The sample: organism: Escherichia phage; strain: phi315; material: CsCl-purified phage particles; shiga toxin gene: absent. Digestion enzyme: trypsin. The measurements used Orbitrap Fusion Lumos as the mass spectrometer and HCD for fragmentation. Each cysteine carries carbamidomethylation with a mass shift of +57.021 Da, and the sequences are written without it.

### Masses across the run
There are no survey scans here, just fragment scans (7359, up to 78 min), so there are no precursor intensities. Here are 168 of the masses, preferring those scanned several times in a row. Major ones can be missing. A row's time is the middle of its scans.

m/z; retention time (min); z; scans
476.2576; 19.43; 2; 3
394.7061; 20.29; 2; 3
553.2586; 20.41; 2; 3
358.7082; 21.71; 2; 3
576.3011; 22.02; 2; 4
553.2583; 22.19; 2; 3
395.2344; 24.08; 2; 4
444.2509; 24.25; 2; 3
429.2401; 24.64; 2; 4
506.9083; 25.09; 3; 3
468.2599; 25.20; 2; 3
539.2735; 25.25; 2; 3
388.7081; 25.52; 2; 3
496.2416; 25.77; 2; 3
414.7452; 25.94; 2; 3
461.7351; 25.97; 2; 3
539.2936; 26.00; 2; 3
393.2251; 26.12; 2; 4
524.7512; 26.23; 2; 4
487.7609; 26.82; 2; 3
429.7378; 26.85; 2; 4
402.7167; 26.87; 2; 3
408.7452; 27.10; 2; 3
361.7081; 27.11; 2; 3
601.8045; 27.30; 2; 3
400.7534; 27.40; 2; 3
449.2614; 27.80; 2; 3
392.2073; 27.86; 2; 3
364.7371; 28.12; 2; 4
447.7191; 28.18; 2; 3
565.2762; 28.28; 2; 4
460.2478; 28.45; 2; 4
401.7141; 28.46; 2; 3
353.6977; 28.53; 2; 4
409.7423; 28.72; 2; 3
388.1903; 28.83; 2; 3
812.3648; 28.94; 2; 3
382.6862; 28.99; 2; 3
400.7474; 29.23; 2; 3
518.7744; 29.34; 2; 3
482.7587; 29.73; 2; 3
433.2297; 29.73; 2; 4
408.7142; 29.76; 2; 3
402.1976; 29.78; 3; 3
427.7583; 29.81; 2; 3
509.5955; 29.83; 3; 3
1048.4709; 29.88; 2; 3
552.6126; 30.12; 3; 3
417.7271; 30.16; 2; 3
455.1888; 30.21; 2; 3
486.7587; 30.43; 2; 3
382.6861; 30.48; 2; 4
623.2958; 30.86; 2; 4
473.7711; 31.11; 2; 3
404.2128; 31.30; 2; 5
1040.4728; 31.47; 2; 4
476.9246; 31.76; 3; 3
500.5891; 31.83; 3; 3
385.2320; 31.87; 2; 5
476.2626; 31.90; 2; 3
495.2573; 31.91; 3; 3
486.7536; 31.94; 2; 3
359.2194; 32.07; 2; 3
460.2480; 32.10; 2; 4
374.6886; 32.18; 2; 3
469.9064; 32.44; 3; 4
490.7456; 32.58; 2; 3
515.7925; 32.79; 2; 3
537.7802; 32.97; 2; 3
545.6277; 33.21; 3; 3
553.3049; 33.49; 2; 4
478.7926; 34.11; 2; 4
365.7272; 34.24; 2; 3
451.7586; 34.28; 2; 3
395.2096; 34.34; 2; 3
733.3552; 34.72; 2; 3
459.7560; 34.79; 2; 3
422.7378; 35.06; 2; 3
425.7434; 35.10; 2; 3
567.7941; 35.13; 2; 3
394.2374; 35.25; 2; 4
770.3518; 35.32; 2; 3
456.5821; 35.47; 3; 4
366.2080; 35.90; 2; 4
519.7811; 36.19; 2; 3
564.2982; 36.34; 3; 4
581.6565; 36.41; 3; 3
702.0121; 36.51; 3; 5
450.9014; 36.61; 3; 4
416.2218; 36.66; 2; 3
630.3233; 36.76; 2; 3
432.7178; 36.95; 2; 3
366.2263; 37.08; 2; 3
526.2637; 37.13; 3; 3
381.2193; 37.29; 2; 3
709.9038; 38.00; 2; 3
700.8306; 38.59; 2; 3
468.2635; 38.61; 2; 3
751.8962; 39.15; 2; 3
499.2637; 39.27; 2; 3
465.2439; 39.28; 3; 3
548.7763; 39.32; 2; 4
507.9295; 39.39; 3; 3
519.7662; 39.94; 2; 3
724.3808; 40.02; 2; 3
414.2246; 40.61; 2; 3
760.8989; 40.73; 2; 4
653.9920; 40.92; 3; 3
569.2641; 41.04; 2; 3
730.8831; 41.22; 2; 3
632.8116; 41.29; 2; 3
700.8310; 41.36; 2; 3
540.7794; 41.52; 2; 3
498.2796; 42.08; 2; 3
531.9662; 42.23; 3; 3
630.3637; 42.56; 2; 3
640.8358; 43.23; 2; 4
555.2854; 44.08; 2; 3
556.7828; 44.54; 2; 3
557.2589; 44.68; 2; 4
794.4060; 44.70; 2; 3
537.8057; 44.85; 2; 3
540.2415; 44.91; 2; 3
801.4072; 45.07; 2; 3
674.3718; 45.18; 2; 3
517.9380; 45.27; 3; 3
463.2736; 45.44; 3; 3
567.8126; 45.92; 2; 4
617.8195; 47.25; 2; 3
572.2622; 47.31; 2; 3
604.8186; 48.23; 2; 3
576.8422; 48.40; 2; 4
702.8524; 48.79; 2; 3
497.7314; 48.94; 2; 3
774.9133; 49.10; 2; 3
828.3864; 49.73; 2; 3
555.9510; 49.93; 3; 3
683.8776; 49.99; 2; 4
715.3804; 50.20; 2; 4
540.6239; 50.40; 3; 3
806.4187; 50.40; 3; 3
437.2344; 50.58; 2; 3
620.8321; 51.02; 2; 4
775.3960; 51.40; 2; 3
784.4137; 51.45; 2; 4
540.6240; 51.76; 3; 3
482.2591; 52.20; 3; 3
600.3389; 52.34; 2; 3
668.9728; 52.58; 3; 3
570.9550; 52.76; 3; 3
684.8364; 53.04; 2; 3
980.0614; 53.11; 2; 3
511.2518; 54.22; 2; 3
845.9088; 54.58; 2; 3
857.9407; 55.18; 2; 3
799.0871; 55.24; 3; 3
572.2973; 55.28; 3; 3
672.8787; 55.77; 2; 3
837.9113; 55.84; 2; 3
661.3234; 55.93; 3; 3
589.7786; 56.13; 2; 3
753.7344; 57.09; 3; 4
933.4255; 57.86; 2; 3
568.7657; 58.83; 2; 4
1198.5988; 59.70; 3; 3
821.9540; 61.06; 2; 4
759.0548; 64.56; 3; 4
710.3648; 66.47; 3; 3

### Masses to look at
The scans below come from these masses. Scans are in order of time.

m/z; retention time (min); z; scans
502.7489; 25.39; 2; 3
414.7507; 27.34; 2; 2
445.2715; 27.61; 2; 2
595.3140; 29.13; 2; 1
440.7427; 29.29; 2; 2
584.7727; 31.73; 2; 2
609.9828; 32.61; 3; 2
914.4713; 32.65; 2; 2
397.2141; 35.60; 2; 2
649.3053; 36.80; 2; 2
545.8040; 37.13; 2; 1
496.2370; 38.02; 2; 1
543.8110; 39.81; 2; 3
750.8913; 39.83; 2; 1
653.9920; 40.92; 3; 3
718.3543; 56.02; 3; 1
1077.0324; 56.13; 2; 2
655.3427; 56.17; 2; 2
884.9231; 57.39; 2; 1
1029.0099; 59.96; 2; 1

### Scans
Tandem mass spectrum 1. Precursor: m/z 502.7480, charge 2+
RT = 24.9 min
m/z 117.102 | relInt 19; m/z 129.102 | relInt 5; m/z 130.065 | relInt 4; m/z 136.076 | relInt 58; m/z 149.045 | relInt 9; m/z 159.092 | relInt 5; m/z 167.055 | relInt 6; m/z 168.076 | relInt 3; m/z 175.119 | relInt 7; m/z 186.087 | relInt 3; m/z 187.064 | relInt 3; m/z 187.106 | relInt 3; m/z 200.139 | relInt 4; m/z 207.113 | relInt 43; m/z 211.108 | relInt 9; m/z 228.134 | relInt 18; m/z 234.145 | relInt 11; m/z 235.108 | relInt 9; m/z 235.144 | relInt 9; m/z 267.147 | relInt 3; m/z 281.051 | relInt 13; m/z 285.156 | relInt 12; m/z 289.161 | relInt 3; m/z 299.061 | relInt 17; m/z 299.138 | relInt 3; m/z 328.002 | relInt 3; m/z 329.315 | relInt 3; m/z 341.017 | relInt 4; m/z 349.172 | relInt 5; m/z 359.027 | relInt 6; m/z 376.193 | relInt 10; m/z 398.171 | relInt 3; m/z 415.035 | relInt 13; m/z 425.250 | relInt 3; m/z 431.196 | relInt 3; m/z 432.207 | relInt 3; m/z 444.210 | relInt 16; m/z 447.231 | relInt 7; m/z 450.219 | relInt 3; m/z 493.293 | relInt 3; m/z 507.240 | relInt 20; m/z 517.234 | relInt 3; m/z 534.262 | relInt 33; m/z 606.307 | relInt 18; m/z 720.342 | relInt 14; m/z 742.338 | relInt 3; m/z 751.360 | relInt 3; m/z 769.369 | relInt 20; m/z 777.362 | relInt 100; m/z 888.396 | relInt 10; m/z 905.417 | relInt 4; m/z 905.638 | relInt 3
Peptide: VQGWSASGGR, very strong
Labelled peaks:
mz,ion
159.09,immonium W
175.12,y1
186.09,QG internal
200.14,a2
211.11,b2-NH3
228.13,b2
267.15,b3-H2O
285.16,b3
289.16,y3
376.19,y4
444.21,y9-H2O++
447.23,y5
517.23,y6-NH3
534.26,y6
720.34,y7
777.36,y8
888.40,y9-NH3
905.42,y9

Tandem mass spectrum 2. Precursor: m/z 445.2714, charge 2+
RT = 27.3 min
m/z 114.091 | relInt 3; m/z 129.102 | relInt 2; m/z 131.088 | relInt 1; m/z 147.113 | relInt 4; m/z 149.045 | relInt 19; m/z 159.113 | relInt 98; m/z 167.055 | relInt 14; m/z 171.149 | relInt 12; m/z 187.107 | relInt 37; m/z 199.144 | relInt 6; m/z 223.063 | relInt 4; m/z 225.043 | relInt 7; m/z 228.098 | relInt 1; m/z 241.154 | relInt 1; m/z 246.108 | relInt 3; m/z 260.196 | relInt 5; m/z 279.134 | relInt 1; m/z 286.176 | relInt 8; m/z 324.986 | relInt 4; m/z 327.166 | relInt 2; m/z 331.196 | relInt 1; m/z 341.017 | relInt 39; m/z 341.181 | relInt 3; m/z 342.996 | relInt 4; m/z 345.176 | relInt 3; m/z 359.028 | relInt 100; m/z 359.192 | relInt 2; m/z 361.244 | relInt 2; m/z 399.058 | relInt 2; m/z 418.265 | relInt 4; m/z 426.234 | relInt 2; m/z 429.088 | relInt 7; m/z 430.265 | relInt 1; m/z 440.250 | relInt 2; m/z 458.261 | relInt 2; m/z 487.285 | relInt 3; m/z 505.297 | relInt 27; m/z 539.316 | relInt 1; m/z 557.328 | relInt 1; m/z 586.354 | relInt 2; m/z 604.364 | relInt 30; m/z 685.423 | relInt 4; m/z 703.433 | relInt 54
Peptide: SVVVSGTLK, very strong
Labelled peaks:
mz,ion
129.10,y1-H2O
147.11,y1
159.11,a2
171.15,VV-CO internal
187.11,b2
199.14,VV internal
228.10,SGT-H2O internal
246.11,SGT internal
260.20,y2
286.18,b3
345.18,VSGT internal
359.19,SGTL internal
361.24,y3
418.27,y4
487.29,y5-H2O
505.30,y5
586.35,y6-H2O
604.36,y6
685.42,y7-H2O
703.43,y7

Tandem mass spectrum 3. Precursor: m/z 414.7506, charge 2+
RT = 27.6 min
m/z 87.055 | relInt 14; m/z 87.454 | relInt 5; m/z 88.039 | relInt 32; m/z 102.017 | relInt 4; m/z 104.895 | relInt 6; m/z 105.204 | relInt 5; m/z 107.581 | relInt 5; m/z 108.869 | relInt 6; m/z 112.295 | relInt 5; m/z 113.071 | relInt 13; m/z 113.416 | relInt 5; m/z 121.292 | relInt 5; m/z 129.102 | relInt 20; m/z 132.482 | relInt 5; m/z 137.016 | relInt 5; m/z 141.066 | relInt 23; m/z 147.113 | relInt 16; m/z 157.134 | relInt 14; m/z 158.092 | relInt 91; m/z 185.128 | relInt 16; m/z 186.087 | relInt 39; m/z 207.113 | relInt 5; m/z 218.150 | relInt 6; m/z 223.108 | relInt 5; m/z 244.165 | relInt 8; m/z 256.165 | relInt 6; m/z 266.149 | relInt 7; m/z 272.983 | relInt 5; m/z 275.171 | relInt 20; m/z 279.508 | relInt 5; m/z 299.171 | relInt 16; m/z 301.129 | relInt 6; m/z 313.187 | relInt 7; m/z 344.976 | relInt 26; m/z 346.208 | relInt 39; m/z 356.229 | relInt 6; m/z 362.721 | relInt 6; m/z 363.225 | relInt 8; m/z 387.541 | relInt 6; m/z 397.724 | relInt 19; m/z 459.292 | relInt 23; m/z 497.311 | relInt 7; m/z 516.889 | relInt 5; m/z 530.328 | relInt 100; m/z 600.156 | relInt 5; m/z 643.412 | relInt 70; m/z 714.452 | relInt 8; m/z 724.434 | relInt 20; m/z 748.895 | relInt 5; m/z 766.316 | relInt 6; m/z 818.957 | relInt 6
Peptide: NALAIAGAK, very strong
Labelled peaks:
mz,ion
87.06,a1
129.10,y1-H2O
147.11,y1
157.13,AL-CO internal
158.09,a2
185.13,AL internal
186.09,b2
218.15,y2
256.17,ALA internal
275.17,y3
299.17,b3
313.19,AIAG internal
346.21,y4
459.29,y5
530.33,y6
643.41,y7
714.45,y8

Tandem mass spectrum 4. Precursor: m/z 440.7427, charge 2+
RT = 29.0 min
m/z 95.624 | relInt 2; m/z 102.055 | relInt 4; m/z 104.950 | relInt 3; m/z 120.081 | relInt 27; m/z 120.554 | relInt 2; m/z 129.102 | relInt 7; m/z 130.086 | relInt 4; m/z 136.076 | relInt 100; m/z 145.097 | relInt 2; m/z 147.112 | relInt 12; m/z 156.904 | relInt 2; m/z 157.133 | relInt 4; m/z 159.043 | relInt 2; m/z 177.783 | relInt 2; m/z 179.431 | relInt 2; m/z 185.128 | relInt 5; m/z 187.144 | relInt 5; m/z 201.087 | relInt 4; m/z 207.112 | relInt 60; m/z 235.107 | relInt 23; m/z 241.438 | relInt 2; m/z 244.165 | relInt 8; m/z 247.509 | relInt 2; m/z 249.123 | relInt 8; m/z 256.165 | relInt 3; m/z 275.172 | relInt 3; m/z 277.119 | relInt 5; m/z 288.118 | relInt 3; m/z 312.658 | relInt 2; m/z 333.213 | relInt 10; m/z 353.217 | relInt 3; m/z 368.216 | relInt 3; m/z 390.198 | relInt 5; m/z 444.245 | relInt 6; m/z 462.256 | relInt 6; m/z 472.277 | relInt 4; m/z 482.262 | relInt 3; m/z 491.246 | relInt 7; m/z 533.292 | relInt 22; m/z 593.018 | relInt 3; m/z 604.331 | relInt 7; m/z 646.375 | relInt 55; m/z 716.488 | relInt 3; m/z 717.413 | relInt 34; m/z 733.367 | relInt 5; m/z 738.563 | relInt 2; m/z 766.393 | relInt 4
Peptide: YALAESVK, very strong
Labelled peaks:
mz,ion
102.06,immonium E
129.10,y1-H2O
130.09,y1-NH3
136.08,immonium Y
147.11,y1
157.13,AL-CO internal
185.13,AL internal
201.09,AE internal
207.11,a2
235.11,b2
256.17,ALA internal
288.12,AES internal
333.21,y3
444.25,y4-H2O
462.26,y4
533.29,y5
646.38,y6
717.41,y7

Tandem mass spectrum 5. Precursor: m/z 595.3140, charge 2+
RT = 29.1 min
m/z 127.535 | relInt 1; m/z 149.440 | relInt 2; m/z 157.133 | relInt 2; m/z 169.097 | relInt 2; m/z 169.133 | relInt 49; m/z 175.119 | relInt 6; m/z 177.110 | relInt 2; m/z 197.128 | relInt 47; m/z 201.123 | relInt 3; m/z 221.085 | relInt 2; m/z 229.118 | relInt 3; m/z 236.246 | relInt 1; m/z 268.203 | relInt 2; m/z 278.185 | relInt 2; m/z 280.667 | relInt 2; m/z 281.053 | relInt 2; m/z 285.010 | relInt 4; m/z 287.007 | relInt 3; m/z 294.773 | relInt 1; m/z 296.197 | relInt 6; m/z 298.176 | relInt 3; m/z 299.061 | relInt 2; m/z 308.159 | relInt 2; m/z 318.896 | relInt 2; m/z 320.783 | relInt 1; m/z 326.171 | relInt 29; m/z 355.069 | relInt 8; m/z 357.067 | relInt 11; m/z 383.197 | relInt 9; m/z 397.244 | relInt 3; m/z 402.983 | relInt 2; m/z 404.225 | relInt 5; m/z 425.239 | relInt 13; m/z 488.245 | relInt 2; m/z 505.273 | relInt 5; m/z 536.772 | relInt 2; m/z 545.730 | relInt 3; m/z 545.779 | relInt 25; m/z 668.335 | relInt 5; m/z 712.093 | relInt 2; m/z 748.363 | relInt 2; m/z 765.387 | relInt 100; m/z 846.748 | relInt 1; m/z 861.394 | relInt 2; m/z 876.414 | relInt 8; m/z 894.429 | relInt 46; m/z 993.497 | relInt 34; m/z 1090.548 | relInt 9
Peptide: VPVEPYTTQR, very strong
Labelled peaks:
mz,ion
169.13,a2
175.12,y1
197.13,b2
201.12,VE-CO internal
229.12,VE internal
268.20,a3
278.19,b3-H2O
296.20,b3
308.16,PVE-H2O internal
326.17,PVE internal
383.20,y6++
397.24,a4
404.23,y3
425.24,b4
488.25,y4-NH3
505.27,y4
536.77,y9-H2O++
545.78,y9++
668.34,y5
748.36,y6-NH3
765.39,y6
876.41,y7-H2O
894.43,y7
993.50,y8
1090.55,y9

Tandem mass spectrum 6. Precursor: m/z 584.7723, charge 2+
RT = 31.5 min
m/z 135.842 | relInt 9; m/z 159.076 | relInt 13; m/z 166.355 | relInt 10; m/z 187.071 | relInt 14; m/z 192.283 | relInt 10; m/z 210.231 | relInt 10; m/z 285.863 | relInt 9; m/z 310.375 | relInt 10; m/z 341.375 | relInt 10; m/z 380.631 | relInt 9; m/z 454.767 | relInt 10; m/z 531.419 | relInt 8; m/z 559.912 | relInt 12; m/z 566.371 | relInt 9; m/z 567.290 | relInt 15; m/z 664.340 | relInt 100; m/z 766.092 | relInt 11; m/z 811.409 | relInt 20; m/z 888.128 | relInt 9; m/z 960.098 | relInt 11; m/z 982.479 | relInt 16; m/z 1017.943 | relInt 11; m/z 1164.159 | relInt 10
Peptide: GEGNFPAASYR, strong
Labelled peaks:
mz,ion
159.08,a2
187.07,b2
567.29,y5
664.34,y6
811.41,y7
982.48,y9

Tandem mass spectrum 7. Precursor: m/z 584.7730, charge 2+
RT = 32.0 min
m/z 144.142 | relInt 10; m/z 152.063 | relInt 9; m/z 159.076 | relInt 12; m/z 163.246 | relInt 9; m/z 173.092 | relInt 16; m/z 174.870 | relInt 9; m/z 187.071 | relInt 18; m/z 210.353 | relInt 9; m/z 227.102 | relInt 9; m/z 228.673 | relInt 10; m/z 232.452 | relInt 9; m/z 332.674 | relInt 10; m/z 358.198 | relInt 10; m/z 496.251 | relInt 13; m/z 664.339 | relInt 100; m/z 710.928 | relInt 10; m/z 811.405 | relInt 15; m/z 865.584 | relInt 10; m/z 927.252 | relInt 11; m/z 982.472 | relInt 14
Same precursor as scan 6. The peaks in common include scan 6's b2, y6, y7 and y9.
Peptide: GEGNFPAASYR, strong
Labelled peaks:
mz,ion
159.08,a2
187.07,b2
332.67,y6++
496.25,y4
664.34,y6
811.41,y7
982.47,y9

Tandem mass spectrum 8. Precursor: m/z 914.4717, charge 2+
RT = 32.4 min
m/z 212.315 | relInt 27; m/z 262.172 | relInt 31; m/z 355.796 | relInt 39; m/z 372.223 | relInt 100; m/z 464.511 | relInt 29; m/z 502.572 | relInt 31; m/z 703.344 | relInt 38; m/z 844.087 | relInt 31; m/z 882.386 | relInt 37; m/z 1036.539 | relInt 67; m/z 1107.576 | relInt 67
Peptide: GPQGPQGVAGPVGPAGEPGAK, weak
Labelled peaks:
mz,ion
372.22,y4
703.34,b8-H2O
1036.54,y12
1107.58,y13

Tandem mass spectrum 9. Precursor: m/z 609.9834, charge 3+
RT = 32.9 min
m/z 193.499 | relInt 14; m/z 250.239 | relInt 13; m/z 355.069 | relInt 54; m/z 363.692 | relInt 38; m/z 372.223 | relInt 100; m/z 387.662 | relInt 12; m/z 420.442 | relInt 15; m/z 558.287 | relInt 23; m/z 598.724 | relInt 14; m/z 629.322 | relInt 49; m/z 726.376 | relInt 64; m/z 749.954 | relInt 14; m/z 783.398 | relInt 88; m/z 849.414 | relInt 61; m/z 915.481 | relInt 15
Peptide: GPQGPQGVAGPVGPAGEPGAK, strong
Labelled peaks:
mz,ion
363.69,y8++
372.22,y4
558.29,y6
629.32,y7
726.38,y8
783.40,y9
849.41,b10

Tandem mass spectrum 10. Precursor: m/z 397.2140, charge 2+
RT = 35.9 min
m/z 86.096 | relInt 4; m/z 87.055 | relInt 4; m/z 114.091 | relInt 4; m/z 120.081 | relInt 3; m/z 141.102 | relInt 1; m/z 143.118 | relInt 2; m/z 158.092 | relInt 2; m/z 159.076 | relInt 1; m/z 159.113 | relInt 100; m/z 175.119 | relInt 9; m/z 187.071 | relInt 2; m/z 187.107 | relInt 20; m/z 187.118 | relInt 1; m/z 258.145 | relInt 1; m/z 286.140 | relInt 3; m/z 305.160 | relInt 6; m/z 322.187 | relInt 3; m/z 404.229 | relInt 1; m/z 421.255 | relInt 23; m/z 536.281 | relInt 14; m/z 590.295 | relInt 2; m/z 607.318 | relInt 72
Peptide: SVADVFR, very strong
Labelled peaks:
mz,ion
120.08,immonium F
158.09,y1-NH3
159.08,AD-CO internal
159.11,a2
175.12,y1
187.07,AD internal
187.11,b2
258.15,b3
286.14,VAD internal
305.16,y2-NH3
322.19,y2
404.23,y3-NH3
421.26,y3
536.28,y4
590.30,y5-NH3
607.32,y5

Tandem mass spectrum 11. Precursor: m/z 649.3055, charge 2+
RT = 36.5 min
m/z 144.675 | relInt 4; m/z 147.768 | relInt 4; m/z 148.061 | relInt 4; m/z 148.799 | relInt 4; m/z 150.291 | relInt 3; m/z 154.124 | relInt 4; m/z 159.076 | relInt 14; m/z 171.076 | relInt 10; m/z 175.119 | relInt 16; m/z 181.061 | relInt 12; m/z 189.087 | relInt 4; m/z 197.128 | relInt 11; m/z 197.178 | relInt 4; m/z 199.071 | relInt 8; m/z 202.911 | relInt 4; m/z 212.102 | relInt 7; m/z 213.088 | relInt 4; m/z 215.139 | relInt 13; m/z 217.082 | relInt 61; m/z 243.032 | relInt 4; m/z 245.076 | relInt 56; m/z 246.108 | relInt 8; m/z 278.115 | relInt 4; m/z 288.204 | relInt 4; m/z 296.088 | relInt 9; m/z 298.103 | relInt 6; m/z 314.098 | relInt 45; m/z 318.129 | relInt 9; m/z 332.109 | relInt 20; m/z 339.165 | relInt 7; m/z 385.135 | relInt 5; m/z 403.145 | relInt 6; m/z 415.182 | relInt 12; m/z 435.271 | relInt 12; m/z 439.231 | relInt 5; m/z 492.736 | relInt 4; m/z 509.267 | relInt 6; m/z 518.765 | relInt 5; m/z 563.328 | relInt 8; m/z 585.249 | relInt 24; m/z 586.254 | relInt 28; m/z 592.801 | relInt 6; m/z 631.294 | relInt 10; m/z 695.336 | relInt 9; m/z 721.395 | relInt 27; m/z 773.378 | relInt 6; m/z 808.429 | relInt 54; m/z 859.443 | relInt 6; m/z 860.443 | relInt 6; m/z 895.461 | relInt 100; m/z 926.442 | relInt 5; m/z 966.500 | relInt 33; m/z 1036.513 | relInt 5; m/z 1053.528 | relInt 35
Peptide: DESASSASQFIR, very strong
Labelled peaks:
mz,ion
159.08,SA internal
175.12,y1
217.08,a2
245.08,b2
246.11,SAS internal
288.20,y2
314.10,b3-H2O
332.11,b3
385.14,b4-H2O
403.15,b4
435.27,y3
439.23,y8-H2O++
563.33,y4
721.40,y6
808.43,y7
895.46,y8
966.50,y9
1036.51,y10-NH3
1053.53,y10

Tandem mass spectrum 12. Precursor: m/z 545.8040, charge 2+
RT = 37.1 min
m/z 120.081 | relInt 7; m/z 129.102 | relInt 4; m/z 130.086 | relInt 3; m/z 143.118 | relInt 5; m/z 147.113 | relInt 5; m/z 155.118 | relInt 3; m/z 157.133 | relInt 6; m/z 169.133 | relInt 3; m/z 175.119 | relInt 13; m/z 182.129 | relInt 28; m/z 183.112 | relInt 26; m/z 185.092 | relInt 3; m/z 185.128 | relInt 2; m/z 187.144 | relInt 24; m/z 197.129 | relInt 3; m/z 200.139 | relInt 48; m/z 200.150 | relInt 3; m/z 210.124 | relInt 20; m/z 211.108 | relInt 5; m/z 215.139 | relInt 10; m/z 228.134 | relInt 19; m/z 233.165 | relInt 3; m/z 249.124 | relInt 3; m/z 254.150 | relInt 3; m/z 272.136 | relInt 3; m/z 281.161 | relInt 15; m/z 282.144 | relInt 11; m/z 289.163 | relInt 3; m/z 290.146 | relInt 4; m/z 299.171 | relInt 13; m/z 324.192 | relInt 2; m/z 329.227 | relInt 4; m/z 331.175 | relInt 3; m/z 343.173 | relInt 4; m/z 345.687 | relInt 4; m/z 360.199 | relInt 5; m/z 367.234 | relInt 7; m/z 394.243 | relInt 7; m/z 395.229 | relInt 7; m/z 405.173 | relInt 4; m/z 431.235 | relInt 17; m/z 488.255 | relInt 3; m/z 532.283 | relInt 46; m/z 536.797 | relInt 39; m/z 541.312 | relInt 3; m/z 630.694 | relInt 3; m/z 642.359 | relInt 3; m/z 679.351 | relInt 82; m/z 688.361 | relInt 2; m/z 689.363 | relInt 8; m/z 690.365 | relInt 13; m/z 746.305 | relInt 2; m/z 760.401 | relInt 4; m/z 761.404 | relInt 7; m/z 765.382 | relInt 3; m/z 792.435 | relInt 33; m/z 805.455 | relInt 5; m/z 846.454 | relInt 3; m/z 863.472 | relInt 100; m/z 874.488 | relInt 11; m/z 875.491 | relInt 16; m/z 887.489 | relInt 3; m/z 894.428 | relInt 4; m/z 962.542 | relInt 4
Peptide: QVALFTAANR, very strong
Labelled peaks:
mz,ion
120.08,immonium F
157.13,AL-CO internal
175.12,y1
185.13,AL internal
200.14,a2
210.12,b2-H2O
211.11,b2-NH3
228.13,b2
249.12,FT internal
272.14,y2-NH3
281.16,b3-H2O
282.14,b3-NH3
289.16,y2
299.17,b3
331.18,y6-H2O++
343.17,y3-NH3
360.20,y3
394.24,b4-H2O
395.23,b4-NH3
431.24,y4
532.28,y5
536.80,precursor-H2O++
541.31,b5-H2O
642.36,b6-H2O
679.35,y6
792.44,y7
846.45,y8-NH3
863.47,y8
962.54,y9

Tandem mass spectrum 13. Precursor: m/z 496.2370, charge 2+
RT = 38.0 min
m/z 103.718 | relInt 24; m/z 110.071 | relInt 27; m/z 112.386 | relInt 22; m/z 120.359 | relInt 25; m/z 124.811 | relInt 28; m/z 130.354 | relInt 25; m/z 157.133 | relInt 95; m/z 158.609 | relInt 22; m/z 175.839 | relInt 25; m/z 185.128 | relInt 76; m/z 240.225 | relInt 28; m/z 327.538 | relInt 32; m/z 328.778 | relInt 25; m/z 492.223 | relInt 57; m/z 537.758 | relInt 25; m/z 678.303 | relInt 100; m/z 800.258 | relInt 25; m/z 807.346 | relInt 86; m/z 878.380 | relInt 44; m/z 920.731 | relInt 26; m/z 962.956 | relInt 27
Peptide: LAEWMEGR, very strong
Labelled peaks:
mz,ion
157.13,a2
185.13,b2
492.22,y4
678.30,y5
807.35,y6
878.38,y7

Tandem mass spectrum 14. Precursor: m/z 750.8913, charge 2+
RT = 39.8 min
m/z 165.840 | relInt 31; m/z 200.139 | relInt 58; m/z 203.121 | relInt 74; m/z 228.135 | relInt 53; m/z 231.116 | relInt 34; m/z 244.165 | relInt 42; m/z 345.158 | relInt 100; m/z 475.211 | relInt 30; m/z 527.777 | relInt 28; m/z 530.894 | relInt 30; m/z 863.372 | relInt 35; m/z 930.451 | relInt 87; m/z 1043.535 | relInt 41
Peptide: MVNILTEQQEAPK, strong
Labelled peaks:
mz,ion
200.14,NI-CO internal
203.12,a2
228.14,NI internal
231.12,b2
244.17,y2
345.16,b3
930.45,y8
1043.54,y9

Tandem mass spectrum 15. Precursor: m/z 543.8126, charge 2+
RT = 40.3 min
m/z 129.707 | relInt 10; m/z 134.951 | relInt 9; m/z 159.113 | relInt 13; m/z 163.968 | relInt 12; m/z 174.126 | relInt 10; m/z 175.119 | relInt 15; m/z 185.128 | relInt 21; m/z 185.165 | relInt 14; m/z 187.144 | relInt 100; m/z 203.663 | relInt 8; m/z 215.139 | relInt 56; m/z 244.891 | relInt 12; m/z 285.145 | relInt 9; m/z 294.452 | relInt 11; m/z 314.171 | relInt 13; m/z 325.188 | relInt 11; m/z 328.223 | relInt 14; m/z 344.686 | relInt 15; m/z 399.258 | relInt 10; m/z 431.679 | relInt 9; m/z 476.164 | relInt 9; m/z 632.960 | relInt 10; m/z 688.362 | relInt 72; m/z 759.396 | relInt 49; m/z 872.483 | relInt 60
Peptide: TILAPSLSER, strong
Labelled peaks:
mz,ion
175.12,y1
185.13,LA internal
187.14,a2
215.14,b2
328.22,b3
344.69,y6++
399.26,b4
688.36,y6
759.40,y7
872.48,y8

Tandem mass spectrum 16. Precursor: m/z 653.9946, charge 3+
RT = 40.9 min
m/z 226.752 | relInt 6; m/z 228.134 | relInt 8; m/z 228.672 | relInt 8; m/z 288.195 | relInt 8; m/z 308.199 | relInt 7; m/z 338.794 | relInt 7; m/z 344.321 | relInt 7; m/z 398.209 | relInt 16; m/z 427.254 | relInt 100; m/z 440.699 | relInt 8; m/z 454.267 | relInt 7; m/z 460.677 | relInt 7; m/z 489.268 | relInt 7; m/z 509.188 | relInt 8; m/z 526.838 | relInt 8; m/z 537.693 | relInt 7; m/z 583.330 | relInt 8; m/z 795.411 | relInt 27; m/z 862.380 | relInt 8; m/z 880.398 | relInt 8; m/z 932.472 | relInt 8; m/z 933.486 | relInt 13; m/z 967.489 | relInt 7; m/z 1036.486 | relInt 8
Peptide: IM[Oxidation]CRKHSVHDPFFAAK, weak
Labelled peaks:
mz,ion
398.21,y7++
583.33,y5
795.41,y7
932.47,y8

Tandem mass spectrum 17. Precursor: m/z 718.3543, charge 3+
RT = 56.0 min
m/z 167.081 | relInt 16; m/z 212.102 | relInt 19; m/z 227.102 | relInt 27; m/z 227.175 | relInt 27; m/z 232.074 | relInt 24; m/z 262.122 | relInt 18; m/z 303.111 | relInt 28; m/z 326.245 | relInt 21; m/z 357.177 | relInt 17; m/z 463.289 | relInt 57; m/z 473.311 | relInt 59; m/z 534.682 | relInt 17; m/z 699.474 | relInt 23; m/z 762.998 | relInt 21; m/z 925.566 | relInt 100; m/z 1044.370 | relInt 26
Peptide: ACAYYDGDQLAPEVIQVLK, strong
Labelled peaks:
mz,ion
227.10,PE internal
232.07,b2
303.11,b3
357.18,DQL internal
463.29,y8++
699.47,y6
925.57,y8
1044.37,b9

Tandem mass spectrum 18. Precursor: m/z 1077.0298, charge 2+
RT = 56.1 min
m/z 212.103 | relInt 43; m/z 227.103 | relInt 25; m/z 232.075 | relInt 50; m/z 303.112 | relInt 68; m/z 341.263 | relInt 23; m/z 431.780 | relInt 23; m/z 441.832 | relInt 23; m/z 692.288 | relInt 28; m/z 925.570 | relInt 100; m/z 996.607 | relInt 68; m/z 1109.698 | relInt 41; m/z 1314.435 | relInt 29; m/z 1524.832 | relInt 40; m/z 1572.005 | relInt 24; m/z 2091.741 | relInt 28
Same neutral mass as scan 17, at another charge and at about the same time. Shared peaks include scan 17's b2, b3 and y8.
Peptide: ACAYYDGDQLAPEVIQVLK, strong
Labelled peaks:
mz,ion
227.10,PE internal
232.08,b2
303.11,b3
925.57,y8
996.61,y9
1109.70,y10
1524.83,y14

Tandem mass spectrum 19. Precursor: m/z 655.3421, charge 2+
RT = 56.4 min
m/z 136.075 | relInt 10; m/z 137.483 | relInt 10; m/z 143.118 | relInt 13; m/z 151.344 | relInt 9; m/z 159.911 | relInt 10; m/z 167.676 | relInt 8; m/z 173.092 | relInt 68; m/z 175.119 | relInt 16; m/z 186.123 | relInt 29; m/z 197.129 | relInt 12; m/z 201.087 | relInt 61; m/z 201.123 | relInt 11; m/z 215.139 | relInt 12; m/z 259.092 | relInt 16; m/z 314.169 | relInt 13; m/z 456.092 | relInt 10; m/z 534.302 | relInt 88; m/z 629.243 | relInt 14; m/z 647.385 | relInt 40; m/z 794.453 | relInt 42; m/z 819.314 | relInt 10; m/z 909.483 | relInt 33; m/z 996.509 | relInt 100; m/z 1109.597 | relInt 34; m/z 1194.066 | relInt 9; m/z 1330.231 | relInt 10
Peptide: AELSDFLPYVR, very strong
Labelled peaks:
mz,ion
136.08,immonium Y
173.09,a2
175.12,y1
201.09,b2
201.12,LS internal
314.17,b3
534.30,y4
647.39,y5
794.45,y6
909.48,y7
996.51,y8
1109.60,y9

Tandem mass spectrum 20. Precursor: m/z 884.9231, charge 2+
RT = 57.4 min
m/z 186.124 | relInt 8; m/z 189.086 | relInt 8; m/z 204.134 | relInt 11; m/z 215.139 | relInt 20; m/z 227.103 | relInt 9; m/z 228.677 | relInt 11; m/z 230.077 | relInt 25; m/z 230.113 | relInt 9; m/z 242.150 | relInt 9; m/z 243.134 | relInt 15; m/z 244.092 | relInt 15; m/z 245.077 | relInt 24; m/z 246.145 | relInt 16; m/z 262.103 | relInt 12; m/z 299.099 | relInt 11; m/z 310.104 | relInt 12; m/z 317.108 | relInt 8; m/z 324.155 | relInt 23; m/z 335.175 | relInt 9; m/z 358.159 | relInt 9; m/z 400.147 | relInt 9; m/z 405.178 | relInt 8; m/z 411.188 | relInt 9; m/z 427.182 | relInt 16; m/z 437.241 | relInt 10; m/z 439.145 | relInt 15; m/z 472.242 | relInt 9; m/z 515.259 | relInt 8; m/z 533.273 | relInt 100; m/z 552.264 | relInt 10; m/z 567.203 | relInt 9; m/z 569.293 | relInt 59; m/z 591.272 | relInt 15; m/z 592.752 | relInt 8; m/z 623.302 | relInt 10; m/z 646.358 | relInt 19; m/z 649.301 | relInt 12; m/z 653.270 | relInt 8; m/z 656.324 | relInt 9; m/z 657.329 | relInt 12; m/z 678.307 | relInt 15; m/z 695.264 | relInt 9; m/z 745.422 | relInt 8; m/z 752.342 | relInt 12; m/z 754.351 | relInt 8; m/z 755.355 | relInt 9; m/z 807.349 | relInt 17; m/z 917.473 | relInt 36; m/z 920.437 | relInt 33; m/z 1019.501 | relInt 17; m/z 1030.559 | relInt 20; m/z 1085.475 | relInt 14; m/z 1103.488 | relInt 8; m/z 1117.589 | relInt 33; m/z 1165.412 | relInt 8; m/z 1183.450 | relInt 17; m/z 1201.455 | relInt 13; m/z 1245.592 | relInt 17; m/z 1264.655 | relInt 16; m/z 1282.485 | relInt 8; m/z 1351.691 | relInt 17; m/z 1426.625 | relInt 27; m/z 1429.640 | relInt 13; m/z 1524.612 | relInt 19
Peptide: DNSTSFSLGDVLPTMGK, very strong
Labelled peaks:
mz,ion
186.12,y2-H2O
204.13,y2
230.08,b2
299.10,b3-H2O
317.11,b3
335.18,y3
400.15,b4-H2O
515.26,y5-H2O
533.27,y5
646.36,y6
745.42,y7
917.47,y9
1030.56,y10
1117.59,y11
1264.66,y12
1351.69,y13

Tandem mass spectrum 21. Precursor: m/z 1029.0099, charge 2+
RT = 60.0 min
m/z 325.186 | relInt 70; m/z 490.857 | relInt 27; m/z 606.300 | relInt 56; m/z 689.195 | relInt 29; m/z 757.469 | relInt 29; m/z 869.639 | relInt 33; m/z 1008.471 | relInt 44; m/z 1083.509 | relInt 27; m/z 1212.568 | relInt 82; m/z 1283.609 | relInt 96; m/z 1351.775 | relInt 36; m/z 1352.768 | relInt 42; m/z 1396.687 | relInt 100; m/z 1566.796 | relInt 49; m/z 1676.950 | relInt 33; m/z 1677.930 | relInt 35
Peptide: SGFAQGLLAGFSTVDQAMTR, strong
Labelled peaks:
mz,ion
606.30,y5
1008.47,y9
1212.57,y11
1283.61,y12
1396.69,y13
1566.80,y15

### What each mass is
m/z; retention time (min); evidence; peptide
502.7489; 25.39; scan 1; VQGWSASGGR
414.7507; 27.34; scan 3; NALAIAGAK
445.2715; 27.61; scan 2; SVVVSGTLK
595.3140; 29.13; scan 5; VPVEPYTTQR
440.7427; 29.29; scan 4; YALAESVK
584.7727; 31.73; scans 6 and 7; GEGNFPAASYR
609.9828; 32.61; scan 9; GPQGPQGVAGPVGPAGEPGAK
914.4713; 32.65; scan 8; GPQGPQGVAGPVGPAGEPGAK (uncertain)
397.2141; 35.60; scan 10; SVADVFR
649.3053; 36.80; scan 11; DESASSASQFIR
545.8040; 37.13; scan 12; QVALFTAANR
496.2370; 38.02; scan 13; LAEWMEGR
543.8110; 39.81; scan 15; TILAPSLSER
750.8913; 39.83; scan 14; MVNILTEQQEAPK
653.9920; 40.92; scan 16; IM[Oxidation]CRKHSVHDPFFAAK (uncertain)
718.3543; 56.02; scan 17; ACAYYDGDQLAPEVIQVLK
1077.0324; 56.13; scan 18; ACAYYDGDQLAPEVIQVLK
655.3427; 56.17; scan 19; AELSDFLPYVR
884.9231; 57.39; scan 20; DNSTSFSLGDVLPTMGK
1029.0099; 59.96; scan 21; SGFAQGLLAGFSTVDQAMTR